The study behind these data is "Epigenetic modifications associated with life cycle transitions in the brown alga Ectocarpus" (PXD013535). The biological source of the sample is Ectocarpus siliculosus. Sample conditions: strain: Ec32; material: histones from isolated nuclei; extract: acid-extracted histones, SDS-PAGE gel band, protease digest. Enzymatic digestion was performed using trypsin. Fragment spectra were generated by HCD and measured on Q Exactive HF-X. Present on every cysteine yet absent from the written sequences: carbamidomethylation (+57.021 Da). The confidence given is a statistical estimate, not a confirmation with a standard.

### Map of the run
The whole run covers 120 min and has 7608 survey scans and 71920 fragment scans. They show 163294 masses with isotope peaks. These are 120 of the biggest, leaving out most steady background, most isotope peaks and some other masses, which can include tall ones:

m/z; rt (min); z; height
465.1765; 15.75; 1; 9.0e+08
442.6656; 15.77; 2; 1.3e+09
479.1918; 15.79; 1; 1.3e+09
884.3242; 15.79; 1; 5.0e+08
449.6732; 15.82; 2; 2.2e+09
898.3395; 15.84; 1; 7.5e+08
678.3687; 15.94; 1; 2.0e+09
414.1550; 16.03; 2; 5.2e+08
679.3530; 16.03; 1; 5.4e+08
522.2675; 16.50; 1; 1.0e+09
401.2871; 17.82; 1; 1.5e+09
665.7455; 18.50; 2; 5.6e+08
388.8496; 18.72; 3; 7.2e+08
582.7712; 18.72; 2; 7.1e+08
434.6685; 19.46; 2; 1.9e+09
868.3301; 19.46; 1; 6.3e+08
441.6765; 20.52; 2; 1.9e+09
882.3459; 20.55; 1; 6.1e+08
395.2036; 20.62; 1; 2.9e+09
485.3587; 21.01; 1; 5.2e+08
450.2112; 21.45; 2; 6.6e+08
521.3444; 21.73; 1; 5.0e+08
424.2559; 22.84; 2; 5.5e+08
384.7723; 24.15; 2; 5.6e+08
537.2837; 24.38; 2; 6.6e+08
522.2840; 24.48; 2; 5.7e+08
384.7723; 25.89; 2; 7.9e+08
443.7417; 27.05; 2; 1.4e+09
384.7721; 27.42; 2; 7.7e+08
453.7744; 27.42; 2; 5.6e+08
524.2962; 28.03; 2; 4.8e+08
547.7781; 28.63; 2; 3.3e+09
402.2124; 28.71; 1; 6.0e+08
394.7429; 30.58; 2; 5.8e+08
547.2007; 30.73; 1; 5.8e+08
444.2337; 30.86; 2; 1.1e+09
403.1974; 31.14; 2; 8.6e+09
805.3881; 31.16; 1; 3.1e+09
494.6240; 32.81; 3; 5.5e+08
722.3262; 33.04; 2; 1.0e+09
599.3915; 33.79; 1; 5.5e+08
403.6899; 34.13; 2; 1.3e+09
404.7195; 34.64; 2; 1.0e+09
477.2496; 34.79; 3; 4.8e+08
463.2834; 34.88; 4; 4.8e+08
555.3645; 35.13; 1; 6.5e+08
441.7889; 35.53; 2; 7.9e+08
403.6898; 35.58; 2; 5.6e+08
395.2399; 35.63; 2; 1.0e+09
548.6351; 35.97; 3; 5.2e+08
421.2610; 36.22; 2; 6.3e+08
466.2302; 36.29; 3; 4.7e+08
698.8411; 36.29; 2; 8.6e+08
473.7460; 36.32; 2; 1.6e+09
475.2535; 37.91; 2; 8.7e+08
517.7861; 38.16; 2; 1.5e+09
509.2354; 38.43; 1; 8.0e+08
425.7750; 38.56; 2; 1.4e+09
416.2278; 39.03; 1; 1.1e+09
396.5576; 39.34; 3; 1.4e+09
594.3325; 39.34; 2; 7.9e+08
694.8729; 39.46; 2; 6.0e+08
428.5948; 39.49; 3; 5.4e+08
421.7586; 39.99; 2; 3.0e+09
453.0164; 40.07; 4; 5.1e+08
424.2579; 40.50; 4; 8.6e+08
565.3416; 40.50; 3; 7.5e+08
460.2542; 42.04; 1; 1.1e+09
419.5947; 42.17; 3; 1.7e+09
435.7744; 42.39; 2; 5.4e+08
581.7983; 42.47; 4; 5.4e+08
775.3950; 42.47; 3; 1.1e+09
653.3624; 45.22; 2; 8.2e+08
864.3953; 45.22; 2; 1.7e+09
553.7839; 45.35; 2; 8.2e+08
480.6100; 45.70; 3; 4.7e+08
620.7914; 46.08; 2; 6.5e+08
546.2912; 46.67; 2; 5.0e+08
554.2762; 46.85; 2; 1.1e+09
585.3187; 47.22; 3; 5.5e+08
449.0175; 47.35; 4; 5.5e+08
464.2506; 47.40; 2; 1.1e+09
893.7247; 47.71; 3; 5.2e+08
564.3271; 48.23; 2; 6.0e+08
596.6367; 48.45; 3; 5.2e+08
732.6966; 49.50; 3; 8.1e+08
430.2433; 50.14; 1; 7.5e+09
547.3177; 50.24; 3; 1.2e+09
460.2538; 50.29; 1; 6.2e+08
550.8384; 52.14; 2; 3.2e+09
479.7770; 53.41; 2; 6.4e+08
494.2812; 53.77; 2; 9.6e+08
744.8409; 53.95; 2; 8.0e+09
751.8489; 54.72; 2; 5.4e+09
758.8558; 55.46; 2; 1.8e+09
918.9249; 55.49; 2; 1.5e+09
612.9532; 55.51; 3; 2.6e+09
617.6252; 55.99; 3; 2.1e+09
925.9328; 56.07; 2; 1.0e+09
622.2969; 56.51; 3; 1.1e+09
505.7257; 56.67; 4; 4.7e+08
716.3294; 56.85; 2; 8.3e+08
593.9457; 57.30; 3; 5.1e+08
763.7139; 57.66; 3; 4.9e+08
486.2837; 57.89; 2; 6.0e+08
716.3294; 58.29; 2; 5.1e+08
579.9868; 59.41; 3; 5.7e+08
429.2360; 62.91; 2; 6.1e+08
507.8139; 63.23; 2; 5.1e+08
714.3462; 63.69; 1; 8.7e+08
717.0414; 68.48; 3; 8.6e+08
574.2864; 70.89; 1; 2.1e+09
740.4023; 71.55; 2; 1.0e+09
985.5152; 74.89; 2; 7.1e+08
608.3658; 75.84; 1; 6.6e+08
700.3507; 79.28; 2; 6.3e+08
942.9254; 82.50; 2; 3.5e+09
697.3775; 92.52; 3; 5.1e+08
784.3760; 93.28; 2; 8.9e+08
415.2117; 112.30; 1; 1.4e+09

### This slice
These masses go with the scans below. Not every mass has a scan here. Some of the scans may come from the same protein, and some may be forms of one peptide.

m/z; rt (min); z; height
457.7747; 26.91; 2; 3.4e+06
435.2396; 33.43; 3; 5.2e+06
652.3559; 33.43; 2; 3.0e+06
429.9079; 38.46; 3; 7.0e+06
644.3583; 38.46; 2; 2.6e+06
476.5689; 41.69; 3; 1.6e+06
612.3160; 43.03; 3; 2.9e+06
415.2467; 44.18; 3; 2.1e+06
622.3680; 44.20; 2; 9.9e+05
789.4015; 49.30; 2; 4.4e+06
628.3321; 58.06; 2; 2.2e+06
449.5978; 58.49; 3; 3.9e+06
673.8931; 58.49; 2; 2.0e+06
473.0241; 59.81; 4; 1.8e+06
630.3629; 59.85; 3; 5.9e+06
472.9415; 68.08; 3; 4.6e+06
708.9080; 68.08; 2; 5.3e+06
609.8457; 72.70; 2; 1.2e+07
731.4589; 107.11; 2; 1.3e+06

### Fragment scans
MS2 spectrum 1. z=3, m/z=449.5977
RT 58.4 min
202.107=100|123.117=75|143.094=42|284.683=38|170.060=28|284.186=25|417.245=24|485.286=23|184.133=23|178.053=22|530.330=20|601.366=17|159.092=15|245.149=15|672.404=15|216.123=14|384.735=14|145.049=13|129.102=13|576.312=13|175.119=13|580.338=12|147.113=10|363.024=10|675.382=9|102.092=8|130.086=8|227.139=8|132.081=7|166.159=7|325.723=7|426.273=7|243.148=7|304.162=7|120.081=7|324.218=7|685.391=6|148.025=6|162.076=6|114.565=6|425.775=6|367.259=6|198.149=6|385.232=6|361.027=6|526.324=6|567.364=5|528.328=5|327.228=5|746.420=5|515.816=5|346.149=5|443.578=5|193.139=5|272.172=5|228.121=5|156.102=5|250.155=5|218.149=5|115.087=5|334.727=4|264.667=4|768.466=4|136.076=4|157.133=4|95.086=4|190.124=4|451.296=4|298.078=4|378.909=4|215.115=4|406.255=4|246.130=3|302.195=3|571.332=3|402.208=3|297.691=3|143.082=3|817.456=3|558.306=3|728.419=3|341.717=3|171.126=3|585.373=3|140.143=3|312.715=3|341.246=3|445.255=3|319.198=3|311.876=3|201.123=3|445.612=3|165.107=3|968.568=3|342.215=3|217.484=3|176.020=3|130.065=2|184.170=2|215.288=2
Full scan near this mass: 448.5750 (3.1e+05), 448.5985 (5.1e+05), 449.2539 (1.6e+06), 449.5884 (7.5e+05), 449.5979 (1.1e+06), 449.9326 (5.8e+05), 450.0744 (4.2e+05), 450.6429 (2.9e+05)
Matched peaks:
y1 175.119
y2 304.162
y3 417.245
y4 530.330
y5 601.366
y6 672.404
b6 576.312
b7 675.382
b8 746.420
b9 817.456
b6-H2O 558.306
Imm-F 120.081
Assignment: KAFATGVAALLER (confidence 90%)
Protein: Chalcone Isomerase (CHI, D7FP06)

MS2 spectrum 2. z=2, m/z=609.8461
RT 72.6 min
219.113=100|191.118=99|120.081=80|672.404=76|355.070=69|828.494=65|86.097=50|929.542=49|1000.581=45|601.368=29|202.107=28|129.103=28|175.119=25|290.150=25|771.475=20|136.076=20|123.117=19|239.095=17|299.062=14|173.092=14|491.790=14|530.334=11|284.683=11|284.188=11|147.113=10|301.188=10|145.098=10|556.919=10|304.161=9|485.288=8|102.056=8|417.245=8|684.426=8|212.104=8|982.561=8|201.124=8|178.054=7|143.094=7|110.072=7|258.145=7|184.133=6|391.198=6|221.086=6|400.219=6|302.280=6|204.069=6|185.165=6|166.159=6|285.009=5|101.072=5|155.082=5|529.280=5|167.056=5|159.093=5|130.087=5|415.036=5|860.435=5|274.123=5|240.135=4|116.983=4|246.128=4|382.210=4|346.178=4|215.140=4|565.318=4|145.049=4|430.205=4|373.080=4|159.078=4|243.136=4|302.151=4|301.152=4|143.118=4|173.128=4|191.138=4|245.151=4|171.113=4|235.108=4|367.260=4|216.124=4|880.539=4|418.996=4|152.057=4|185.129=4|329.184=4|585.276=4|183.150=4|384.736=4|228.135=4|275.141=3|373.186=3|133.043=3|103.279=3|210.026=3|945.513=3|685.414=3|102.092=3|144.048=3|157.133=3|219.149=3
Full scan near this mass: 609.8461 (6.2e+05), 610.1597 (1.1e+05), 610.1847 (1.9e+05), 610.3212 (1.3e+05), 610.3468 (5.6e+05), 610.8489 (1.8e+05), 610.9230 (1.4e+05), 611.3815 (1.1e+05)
Relative to scan 1, this peptide measures about 128.09 Da lighter. The peaks in common include scan 1's y1, y2, y3, y4, y5 and y6.
Matched peaks:
y1 175.119
y2 304.161
y3 417.245
y4 530.334
y5 601.368
y6 672.404
y7 771.475
y8 828.494
y9 929.542
y10 1000.581
b2 219.113
b3 290.150
b4 391.198
y3-NH3 400.219
y10-H2O 982.561
y10-H2O^2 491.790
y11-H2O^2 565.318
b4-H2O 373.186
b5-H2O 430.205
b6-H2O 529.280
a2 191.118
VA-CO internal 143.118
AT-CO internal 145.098
AT-H2O internal 155.082
AL-CO internal 157.133
TG internal 159.078
VA internal 171.113
AT internal 173.092
AL internal 185.129
LE-CO internal 215.140
GVA internal 228.135
TGV-H2O internal 240.135
LE internal 243.136
TGV internal 258.145
ATGV internal 329.184
Imm-L/I 86.097
Imm-E 102.056
Imm-F 120.081
Assignment: AFATGVAALLER (confidence 99%)
Protein: Chalcone Isomerase (CHI, D7FP06)

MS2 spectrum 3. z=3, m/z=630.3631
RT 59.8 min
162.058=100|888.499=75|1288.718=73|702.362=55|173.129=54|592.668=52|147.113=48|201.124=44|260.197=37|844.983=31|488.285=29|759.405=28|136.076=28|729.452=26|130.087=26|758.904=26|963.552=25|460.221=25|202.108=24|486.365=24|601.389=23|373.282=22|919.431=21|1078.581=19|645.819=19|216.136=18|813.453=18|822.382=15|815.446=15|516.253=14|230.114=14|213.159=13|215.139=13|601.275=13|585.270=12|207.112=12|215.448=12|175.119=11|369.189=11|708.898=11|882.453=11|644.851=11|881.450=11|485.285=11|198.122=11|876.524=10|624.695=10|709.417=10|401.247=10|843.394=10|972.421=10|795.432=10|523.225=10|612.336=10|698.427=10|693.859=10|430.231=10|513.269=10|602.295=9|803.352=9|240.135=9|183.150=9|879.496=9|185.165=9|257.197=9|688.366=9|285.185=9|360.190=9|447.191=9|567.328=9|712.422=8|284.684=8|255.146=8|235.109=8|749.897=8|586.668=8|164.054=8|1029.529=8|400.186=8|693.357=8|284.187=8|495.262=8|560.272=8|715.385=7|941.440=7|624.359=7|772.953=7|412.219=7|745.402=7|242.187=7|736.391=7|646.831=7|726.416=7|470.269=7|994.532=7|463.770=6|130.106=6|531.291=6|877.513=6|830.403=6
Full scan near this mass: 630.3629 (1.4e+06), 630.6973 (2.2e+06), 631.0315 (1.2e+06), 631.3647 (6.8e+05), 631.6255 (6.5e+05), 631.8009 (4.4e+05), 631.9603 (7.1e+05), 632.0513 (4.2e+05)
Matched peaks:
y1 147.113
y2 260.197
y3 373.282
y4 486.365
y5 601.389
y6 729.452
y7 876.524
y8 963.552
y9 1078.581
y11 1288.718
y13^2 772.953
y15^2 844.983
y16^2 888.499
y16^3 592.668
b2 201.124
b9^2 463.770
b12^2 644.851
b13^2 702.362
b14^2 758.904
b15^2 815.446
y1-NH3 130.087
y2-H2O 242.187
y6-NH3 712.422
y16-H2O^2 879.496
b3-H2O 240.135
b13-H2O^2 693.357
b14-H2O^2 749.897
a2 173.129
precursor-H2O^3 624.359
SK-H2O internal 198.122
SF-CO internal 207.112
SK internal 216.136
SF internal 235.109
KK internal 257.197
SGSK internal 360.190
PLDSF internal 560.272
precursor-H2O^3 M+1 624.695
b13-H2O^2 M+1 693.859
b14^2 M+1 759.405
Assignment: ISGSKKPLDSFQDILLK (confidence 99%)
Protein: Chalcone Isomerase (CHI, D7FP06)

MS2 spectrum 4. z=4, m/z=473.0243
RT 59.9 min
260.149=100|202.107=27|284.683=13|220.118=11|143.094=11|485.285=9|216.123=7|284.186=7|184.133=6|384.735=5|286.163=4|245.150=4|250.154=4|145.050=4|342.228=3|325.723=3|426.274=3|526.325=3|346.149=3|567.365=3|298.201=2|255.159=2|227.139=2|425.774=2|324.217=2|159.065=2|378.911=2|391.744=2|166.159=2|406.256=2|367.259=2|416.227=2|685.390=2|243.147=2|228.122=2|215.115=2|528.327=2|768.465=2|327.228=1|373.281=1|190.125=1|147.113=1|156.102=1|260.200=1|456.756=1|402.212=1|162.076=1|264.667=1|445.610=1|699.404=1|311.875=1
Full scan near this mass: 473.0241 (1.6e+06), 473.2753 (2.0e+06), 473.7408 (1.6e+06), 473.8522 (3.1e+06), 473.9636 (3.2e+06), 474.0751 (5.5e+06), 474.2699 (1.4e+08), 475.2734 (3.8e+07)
Same neutral mass as scan 3, in a different charge state and at about the same time. The peaks in common include that scan's y1, y2 and y3.
Matched peaks:
y1 147.113
y2 260.200
y3 373.281
b8^2 406.256
Assignment: ISGSKKPLDSFQDILLK (confidence 90%)
Protein: Chalcone Isomerase (CHI, D7FP06)

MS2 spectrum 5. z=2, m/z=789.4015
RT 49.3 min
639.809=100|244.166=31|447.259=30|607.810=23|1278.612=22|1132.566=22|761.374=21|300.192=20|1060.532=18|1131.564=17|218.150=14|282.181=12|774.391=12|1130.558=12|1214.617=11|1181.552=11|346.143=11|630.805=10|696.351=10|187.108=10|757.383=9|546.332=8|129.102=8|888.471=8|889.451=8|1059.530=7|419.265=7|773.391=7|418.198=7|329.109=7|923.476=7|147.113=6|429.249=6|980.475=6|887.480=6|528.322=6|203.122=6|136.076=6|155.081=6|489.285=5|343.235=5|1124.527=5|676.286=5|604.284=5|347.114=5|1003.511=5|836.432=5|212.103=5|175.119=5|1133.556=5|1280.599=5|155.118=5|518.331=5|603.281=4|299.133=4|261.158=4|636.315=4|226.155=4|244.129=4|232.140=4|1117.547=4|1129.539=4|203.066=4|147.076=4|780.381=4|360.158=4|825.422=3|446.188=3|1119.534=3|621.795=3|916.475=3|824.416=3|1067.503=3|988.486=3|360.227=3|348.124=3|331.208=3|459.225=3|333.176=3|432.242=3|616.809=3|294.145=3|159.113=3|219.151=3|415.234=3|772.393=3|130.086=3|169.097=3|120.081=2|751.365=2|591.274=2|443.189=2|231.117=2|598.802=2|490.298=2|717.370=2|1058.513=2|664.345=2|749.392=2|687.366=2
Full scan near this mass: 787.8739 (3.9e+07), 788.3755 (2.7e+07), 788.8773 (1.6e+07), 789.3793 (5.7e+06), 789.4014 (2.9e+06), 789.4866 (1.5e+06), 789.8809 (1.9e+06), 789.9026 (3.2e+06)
Matched peaks:
y1 175.119
y3 331.208
y5 489.285
y6 636.315
y7 749.392
y8 836.432
y9 923.476
y10 980.475
y11 1067.503
y12 1124.527
y13 1181.552
y13^2 591.274
y14 1278.612
y14^2 639.809
y15^2 696.351
b2 187.108
b3 300.192
y4-NH3 415.234
y11-CH4SO 1003.511
y12-CH4SO 1060.532
y14-CH4SO 1214.617
y14-CH4SO^2 607.810
y14-H2O^2 630.805
b2-H2O 169.097
b3-H2O 282.181
a2 159.113
precursor-H2O^2 780.381
PGG internal 212.103
PGGS internal 299.133
PGGSGS internal 443.189
Assignment: VSLPGGSGSSLM[Oxidation]GTGVR (confidence 99%)
Protein: Chalcone Isomerase (CHI, D7FP06)
Likely also present: VMDLMVHM[Oxidation]ATVDAK/2 at m/z 788.88, with y1 147.113, y2 218.150, b2 231.117, y3 333.176, b3 346.143, y4 432.242, b4 459.225, y7 751.365

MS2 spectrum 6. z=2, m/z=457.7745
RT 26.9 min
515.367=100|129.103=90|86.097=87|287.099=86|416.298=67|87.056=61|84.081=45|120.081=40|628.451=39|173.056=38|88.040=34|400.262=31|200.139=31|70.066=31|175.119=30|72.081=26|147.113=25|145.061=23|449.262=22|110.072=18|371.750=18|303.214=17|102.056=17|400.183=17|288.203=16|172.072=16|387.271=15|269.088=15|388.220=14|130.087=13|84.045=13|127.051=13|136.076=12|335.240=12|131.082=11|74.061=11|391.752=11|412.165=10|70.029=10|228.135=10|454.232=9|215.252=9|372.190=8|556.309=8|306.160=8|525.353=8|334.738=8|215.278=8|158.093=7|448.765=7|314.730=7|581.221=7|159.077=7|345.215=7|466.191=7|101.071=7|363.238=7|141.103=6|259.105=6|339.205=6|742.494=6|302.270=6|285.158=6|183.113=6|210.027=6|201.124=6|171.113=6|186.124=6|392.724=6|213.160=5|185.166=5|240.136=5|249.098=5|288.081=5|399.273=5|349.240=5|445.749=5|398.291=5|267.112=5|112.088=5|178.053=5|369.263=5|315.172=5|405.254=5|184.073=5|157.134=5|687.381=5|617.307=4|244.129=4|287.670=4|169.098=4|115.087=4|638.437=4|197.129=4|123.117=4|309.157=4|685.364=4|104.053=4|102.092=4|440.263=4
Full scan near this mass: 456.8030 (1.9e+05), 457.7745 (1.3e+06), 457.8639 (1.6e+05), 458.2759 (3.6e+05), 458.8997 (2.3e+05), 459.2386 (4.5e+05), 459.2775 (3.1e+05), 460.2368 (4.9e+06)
Matched peaks:
y1 147.113
y2 303.214
y3 416.298
y4 515.367
y5 628.451
y5^2 314.730
y6 742.494
y6^2 371.750
y7^2 400.262
b2 173.056
b3 287.099
b4 400.183
y1-H2O 129.103
y1-NH3 130.087
y3-H2O 398.291
y3-NH3 399.273
y6-NH3^2 363.238
y7-NH3^2 391.752
b3-H2O 269.088
a1 88.040
a2 145.061
a3 259.105
a4 372.190
precursor-H2O^2 448.765
precursor-NH3^2 449.262
GN internal 172.072
LV-CO internal 185.166
NL-CO internal 200.139
LV internal 213.160
NL internal 228.135
GNL internal 285.158
VLR internal 369.263
Imm-V 72.081
Imm-K-NH3 84.081
Imm-L/I 86.097
Imm-N 87.056
Imm-R-NH3 112.088
Assignment: DGNLVLRK (confidence 99%)
Protein: Uncharacterized protein (Esi_0100_0102, D8LCD5)

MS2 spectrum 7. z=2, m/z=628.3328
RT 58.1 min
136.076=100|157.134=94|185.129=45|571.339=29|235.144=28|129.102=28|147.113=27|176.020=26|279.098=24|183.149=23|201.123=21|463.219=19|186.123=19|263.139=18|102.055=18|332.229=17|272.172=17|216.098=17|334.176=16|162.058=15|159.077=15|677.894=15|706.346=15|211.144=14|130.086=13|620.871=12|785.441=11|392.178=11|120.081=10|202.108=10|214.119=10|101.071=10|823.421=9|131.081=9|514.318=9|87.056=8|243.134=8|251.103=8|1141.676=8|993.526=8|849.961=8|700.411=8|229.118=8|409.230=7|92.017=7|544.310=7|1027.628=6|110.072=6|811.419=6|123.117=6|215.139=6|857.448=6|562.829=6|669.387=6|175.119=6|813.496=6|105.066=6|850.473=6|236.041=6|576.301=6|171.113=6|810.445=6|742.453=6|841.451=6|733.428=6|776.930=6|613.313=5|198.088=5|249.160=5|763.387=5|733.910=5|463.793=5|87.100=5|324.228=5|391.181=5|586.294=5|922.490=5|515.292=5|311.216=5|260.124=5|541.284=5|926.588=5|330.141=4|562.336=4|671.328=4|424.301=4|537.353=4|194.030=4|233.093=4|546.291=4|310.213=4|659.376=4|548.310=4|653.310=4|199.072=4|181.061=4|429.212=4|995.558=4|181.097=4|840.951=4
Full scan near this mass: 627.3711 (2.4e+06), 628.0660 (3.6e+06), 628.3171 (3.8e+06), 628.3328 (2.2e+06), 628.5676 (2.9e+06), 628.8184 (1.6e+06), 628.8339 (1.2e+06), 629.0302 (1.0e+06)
Matched peaks:
y1 147.113
y3 391.181
y5 653.310
y7 823.421
y8 922.490
y9 993.526
b2 263.139
b3 334.176
y1-H2O 129.102
y1-NH3 130.086
a2 235.144
Imm-E 102.055
Imm-Y 136.076
Assignment: VYAVGLYVDEK (confidence 99%)
Protein: Chalcone Isomerase (CHI, D7FP06)

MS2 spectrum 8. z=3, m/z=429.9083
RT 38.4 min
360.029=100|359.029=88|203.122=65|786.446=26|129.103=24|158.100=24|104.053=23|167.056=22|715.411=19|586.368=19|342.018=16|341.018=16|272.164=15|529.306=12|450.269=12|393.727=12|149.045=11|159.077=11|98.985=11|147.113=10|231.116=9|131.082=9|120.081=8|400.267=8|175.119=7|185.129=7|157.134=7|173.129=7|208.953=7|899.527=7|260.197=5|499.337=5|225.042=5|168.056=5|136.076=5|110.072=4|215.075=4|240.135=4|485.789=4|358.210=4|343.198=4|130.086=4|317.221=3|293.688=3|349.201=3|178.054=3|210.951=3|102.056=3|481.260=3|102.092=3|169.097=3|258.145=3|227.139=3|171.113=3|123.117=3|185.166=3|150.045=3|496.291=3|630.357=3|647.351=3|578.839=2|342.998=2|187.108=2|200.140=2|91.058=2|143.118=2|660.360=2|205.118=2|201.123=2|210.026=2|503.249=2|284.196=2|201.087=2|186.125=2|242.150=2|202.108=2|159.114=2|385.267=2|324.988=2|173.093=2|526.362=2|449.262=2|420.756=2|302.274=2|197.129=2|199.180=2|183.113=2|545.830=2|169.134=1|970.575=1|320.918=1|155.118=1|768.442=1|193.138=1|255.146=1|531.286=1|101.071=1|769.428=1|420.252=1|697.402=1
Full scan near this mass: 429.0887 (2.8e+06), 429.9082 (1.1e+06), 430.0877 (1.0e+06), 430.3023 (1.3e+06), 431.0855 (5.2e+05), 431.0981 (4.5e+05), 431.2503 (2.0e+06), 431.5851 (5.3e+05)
Matched peaks:
y1 175.119
y3 400.267
y4 499.337
y5 586.368
y5^2 293.688
y6 715.411
y6^2 358.210
y7 786.446
y7^2 393.727
y8 899.527
y8^2 450.269
y9 970.575
y9^2 485.789
y10^2 529.306
y11^2 578.839
b2 231.116
y2-NH3 255.146
y6-H2O 697.402
y6-H2O^2 349.201
y7-H2O 768.442
y7-NH3 769.428
a2 203.122
VSA-H2O internal 240.135
VSA internal 258.145
SALA internal 343.198
Imm-E 102.056
Imm-M 104.053
Assignment: MVSALAESVKPR (confidence 99%)
Protein: Chalcone Isomerase (CHI, D7FP06)

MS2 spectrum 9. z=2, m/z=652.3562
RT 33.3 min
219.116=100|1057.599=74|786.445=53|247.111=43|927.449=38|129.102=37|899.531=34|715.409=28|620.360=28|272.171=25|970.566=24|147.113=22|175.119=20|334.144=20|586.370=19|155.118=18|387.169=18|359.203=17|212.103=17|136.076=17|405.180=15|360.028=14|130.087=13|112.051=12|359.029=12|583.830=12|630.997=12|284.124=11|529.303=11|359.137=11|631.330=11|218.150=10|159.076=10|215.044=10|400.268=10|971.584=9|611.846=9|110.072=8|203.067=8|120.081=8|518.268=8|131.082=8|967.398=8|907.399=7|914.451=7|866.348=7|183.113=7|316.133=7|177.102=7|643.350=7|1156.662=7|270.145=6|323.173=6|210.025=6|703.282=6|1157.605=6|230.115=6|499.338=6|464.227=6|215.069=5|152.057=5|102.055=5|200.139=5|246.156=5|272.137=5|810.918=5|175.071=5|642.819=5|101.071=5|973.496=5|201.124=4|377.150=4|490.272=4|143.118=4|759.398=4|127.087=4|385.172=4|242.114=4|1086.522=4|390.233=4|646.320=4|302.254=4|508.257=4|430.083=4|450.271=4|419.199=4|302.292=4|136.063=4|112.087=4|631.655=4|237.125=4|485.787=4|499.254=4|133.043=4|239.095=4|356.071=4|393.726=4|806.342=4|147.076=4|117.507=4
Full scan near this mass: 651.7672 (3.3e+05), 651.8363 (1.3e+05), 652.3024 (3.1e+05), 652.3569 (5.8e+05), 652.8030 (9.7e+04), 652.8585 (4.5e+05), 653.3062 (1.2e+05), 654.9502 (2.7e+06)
Compared with scan 8, the neutral mass is about 15.99 Da heavier. The peaks in common include that scan's y6, y7, y7^2, y8, y8^2, y9, y9^2 and y10^2. Shifted by that mass: scan 8's b2 to 247.111.
Matched peaks:
y1 175.119
y2 272.171
y3 400.268
y4 499.338
y5 586.370
y6 715.409
y7 786.445
y7^2 393.726
y8 899.531
y8^2 450.271
y9 970.566
y9^2 485.787
y10 1057.599
y10^2 529.303
y11 1156.662
b2 247.111
b3 334.144
b4 405.180
b5 518.268
b2-CH4SO 183.113
b3-CH4SO 270.145
b3-H2O 316.133
b4-H2O 387.169
b10-NH3^2 508.257
a2 219.116
a5 490.272
precursor-CH4SO^2 620.360
precursor-H2O^2 643.350
SA-CO internal 131.082
SA internal 159.076
Imm-E 102.055
Imm-R-NH3 112.087
Assignment: M[Oxidation]VSALAESVKPR (confidence 99%)
Protein: Chalcone Isomerase (CHI, D7FP06)

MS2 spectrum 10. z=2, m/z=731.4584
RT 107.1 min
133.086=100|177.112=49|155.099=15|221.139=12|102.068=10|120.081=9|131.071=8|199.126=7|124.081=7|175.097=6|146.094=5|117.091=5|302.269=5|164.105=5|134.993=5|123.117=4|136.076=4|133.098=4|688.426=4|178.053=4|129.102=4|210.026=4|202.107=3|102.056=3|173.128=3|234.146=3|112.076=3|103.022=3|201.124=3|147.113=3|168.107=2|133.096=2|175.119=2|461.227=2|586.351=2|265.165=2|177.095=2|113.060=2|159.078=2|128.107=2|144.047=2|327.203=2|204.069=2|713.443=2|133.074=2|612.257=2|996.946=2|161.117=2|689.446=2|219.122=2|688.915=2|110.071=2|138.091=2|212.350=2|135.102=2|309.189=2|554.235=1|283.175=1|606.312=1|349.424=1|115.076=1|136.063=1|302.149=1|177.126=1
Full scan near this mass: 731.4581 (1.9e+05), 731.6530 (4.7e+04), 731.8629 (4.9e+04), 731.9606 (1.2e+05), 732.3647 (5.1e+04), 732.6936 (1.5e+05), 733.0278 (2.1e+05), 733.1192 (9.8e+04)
Matched peaks: none
Assignment: unidentified

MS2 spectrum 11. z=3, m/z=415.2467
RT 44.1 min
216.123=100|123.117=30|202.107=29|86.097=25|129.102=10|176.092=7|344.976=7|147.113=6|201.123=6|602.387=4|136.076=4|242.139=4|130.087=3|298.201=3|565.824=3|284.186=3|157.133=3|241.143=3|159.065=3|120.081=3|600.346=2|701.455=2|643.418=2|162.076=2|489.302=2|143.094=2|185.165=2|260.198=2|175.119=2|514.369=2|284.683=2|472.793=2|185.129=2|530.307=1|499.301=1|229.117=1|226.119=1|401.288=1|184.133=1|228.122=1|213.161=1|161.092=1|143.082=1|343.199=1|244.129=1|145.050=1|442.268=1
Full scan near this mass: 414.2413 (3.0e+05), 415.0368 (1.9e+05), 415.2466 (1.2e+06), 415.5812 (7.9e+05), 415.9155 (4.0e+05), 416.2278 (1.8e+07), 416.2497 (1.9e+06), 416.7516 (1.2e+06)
Matched peaks:
y1 147.113
y2 260.198
y5 489.302
y6 602.387
y7 701.455
y9^2 472.793
y10^2 530.307
y11^2 565.824
b2 185.129
y1-H2O 129.102
y1-NH3 130.087
a2 157.133
Imm-L/I 86.097
Assignment: IADDKVLSAAIK (confidence 99%)
Protein: Uncharacterized protein (Esi_0100_0102, D8LCD5)

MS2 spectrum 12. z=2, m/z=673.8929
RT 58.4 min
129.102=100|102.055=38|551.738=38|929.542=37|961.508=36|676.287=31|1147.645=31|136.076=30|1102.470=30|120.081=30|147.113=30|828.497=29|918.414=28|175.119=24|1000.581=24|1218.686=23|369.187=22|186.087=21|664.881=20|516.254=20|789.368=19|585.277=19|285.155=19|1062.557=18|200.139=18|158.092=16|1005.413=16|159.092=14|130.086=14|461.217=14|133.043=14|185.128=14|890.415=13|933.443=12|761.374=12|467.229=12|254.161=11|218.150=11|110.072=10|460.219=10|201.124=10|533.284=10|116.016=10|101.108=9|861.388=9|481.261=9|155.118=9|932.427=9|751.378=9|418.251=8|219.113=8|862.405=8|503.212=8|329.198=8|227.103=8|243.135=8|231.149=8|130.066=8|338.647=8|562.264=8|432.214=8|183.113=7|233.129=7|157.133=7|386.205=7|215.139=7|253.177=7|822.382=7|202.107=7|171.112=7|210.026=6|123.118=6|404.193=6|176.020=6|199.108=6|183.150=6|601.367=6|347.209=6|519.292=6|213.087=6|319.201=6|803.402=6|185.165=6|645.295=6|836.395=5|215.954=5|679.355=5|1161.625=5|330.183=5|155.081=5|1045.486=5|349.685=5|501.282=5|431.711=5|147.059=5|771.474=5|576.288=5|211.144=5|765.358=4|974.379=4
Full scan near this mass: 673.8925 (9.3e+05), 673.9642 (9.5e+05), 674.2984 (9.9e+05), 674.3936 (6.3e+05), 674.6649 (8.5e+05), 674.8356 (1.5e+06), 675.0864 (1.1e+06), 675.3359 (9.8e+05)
Against scan 2, the neutral mass is about 128.09 Da heavier. The peaks in common include scan 2's y1, y5, y7, y8, y9 and y10. Shifted by that mass: that scan's b2 to 347.209 (b3 here), b4 to 519.292 (b5 here).
Matched peaks:
y1 175.119
y5 601.367
y7 771.474
y8 828.497
y9 929.542
y10 1000.581
y11 1147.645
y12 1218.686
b2 200.139
b3 347.209
b5 519.292
y1-NH3 158.092
b2-NH3 183.113
b3-H2O 329.198
b3-NH3 330.183
b5-H2O 501.282
a1 101.108
Imm-E 102.055
Imm-F 120.081
Assignment: KAFATGVAALLER (confidence 99%)
Protein: Chalcone Isomerase (CHI, D7FP06)
Likely also present: NAVTPLAEFQTR/2 at m/z 673.86, with b2 186.087, b3 285.155, b4 386.205, y6 751.378, y8 961.508, y9 1062.557, y10 1161.625

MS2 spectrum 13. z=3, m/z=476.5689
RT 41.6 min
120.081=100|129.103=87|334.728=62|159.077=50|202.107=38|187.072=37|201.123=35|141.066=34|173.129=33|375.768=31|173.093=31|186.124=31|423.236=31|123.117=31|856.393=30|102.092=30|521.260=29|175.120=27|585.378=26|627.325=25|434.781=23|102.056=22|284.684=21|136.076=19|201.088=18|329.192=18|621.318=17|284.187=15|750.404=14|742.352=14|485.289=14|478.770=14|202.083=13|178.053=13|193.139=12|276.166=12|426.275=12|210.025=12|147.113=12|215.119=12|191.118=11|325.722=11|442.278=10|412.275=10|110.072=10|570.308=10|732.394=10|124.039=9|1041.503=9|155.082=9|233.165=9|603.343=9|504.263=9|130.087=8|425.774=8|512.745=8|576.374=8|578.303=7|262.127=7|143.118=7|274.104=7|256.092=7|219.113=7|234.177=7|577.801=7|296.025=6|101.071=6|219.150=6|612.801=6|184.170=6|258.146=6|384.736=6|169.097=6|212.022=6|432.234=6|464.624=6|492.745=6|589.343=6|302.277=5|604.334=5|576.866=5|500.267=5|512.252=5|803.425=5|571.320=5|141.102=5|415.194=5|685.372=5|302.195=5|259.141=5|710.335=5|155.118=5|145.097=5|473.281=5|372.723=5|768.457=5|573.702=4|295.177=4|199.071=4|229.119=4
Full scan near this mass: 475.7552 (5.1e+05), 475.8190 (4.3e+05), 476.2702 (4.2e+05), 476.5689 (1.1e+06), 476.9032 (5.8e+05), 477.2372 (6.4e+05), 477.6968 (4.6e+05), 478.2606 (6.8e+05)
Matched peaks:
y1 175.120
y2 276.166
y3 423.236
y4 570.308
y5 627.325
y6 742.352
y7 856.393
y8^2 492.745
y9 1041.503
y9^2 521.260
y10^2 577.801
y11^2 621.318
b2 187.072
b3 274.104
y2-NH3 259.141
y9-H2O^2 512.252
y9-NH3^2 512.745
y11-NH3^2 612.801
b3-H2O 256.092
a2 159.077
SLG internal 258.146
GKND internal 415.194
Imm-E 102.056
Imm-F 120.081
y10^2 M+1 578.303
Assignment: GESLGKNDGFFTR (confidence 99%)
Protein: Chalcone Isomerase (CHI, D7FP06)

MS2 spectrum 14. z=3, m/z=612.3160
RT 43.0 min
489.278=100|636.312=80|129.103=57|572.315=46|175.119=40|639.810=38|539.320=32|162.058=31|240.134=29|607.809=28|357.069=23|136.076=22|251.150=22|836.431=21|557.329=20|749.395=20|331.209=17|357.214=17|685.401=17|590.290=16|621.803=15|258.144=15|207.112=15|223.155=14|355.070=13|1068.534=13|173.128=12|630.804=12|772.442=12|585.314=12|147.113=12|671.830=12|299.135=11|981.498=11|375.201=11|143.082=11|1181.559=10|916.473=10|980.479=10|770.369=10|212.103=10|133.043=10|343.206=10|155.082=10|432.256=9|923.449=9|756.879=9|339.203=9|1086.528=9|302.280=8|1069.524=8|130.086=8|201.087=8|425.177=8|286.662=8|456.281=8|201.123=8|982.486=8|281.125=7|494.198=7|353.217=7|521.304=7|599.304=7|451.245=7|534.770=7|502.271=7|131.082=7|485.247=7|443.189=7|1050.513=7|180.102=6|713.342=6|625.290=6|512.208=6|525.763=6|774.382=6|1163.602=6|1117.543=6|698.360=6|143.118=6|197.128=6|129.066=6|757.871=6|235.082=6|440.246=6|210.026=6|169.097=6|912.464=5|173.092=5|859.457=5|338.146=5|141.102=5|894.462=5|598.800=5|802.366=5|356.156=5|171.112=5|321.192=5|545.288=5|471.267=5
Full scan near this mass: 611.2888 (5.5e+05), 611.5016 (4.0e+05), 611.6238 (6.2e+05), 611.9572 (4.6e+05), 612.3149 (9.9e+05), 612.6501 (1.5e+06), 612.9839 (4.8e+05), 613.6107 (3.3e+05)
Against scan 5, this peptide measures about 257.14 Da heavier. Shared peaks include that scan's y3, y5, y6, y7, y8, y10, y13 and y14^2. Moved by the same mass: that scan's b3 to 557.329 (b5 here).
Matched peaks:
y1 175.119
y3 331.209
y4 432.256
y5 489.278
y6 636.312
y7 749.395
y7^2 375.201
y8 836.431
y9 923.449
y10 980.479
y13 1181.559
y14^2 639.810
b2 258.144
b3 357.214
b5 557.329
b12 1086.528
y5-H2O 471.267
y6-CH4SO 572.315
y7-CH4SO 685.401
y9-CH4SO 859.457
y14-CH4SO^2 607.809
y14-H2O^2 630.804
b2-H2O 240.134
b3-H2O 339.203
b5-H2O 539.320
b10-H2O 894.462
b11-H2O 981.498
b11-NH3 982.486
b12-H2O 1068.534
b12-NH3 1069.524
b12-H2O^2 534.770
PG internal 155.082
SL-CO internal 173.128
SL internal 201.123
PGG internal 212.103
PGGS internal 299.135
PGGSG internal 356.156
PGGSGS internal 443.189
Assignment: EKVSLPGGSGSSLM[Oxidation]GTGVR (confidence 99%)
Protein: Chalcone Isomerase (CHI, D7FP06)

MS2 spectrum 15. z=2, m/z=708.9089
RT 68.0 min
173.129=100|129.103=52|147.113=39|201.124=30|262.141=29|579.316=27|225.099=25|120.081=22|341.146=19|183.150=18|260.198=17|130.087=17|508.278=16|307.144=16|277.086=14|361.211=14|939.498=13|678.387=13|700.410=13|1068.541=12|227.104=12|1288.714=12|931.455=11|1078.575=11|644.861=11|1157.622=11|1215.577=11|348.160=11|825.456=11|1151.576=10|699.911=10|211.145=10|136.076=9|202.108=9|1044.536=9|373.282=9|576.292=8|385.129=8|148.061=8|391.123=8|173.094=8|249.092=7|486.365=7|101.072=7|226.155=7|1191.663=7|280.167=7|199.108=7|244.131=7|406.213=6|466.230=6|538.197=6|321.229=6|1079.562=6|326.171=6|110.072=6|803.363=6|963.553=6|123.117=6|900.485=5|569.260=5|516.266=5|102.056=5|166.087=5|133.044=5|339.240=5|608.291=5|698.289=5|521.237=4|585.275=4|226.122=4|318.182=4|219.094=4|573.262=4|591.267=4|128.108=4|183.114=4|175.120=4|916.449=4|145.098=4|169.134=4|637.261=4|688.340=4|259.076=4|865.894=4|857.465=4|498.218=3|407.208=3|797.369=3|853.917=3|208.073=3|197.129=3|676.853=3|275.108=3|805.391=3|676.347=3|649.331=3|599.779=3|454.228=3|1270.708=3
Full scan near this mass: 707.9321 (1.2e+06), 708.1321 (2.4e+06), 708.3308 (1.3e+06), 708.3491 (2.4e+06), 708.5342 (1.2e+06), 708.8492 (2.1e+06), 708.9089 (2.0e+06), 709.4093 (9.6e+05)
Relative to scan 3, this peptide measures about 472.26 Da lighter. The peaks in common include scan 3's y1, y2, y3, y4, y8, y9 and y11. Shifted by that mass, divided by the ion's charge: scan 3's b13^2 to 466.230 (b8^2 here), b15^2 to 579.316 (b10^2 here).
Matched peaks:
y1 147.113
y2 260.198
y3 373.282
y4 486.365
y8 963.553
y9 1078.575
y10 1191.663
y11 1288.714
y11^2 644.861
b2 226.155
b3 339.240
b8 931.455
b8^2 466.230
b9 1044.536
b10 1157.622
b10^2 579.316
b11 1270.708
y1-H2O 129.103
y1-NH3 130.087
b3-H2O 321.229
precursor-H2O^2 699.911
PLD internal 326.171
Imm-Q 101.072
Imm-F 120.081
precursor-H2O^2 M+1 700.410
Assignment: KPLDSFQDILLK (confidence 99%)
Protein: Chalcone Isomerase (CHI, D7FP06)
Likely also present: TVM[Oxidation]ENFVAFVDK/2 at m/z 708.35, with b2 201.124, y2 262.141, b3 348.160, y3 361.211, y4 508.278, y6 678.387, y7 825.456, y8 939.498, y9 1068.541, y10 1215.577

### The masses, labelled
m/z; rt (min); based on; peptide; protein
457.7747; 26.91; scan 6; DGNLVLRK; Uncharacterized protein (D8LCD5)
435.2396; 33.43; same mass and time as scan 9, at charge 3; M[Oxidation]VSALAESVKPR; CHI
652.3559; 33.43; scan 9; M[Oxidation]VSALAESVKPR; CHI
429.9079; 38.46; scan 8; MVSALAESVKPR; CHI
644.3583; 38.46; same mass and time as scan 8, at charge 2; MVSALAESVKPR; CHI
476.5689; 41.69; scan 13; GESLGKNDGFFTR; CHI
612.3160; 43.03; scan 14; EKVSLPGGSGSSLM[Oxidation]GTGVR; CHI
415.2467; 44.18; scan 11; IADDKVLSAAIK; Uncharacterized protein (D8LCD5)
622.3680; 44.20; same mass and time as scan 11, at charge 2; IADDKVLSAAIK; Uncharacterized protein (D8LCD5)
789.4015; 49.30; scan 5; VSLPGGSGSSLM[Oxidation]GTGVR; CHI
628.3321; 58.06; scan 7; VYAVGLYVDEK; CHI
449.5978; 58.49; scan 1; KAFATGVAALLER; CHI
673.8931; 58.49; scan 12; KAFATGVAALLER; CHI
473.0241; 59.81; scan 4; ISGSKKPLDSFQDILLK; CHI
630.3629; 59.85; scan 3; ISGSKKPLDSFQDILLK; CHI
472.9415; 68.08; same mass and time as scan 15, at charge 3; KPLDSFQDILLK; CHI
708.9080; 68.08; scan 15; KPLDSFQDILLK; CHI
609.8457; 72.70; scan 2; AFATGVAALLER; CHI
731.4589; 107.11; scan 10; not assigned; -

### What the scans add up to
- Scans 1, 2, 3, 4, 5, 7, 8, 9, 12, 13, 14 and 15: 9 peptides of Chalcone Isomerase (CHI, D7FP06). These scans cover residues 44-62, 73-83, 97-109, 132-160 and 220-232 of its 232 residues.
- Scans 6 and 11: 2 peptides of Uncharacterized protein (Esi_0100_0102, D8LCD5). These scans cover residues 6-13 and 65-76 of its 78 residues.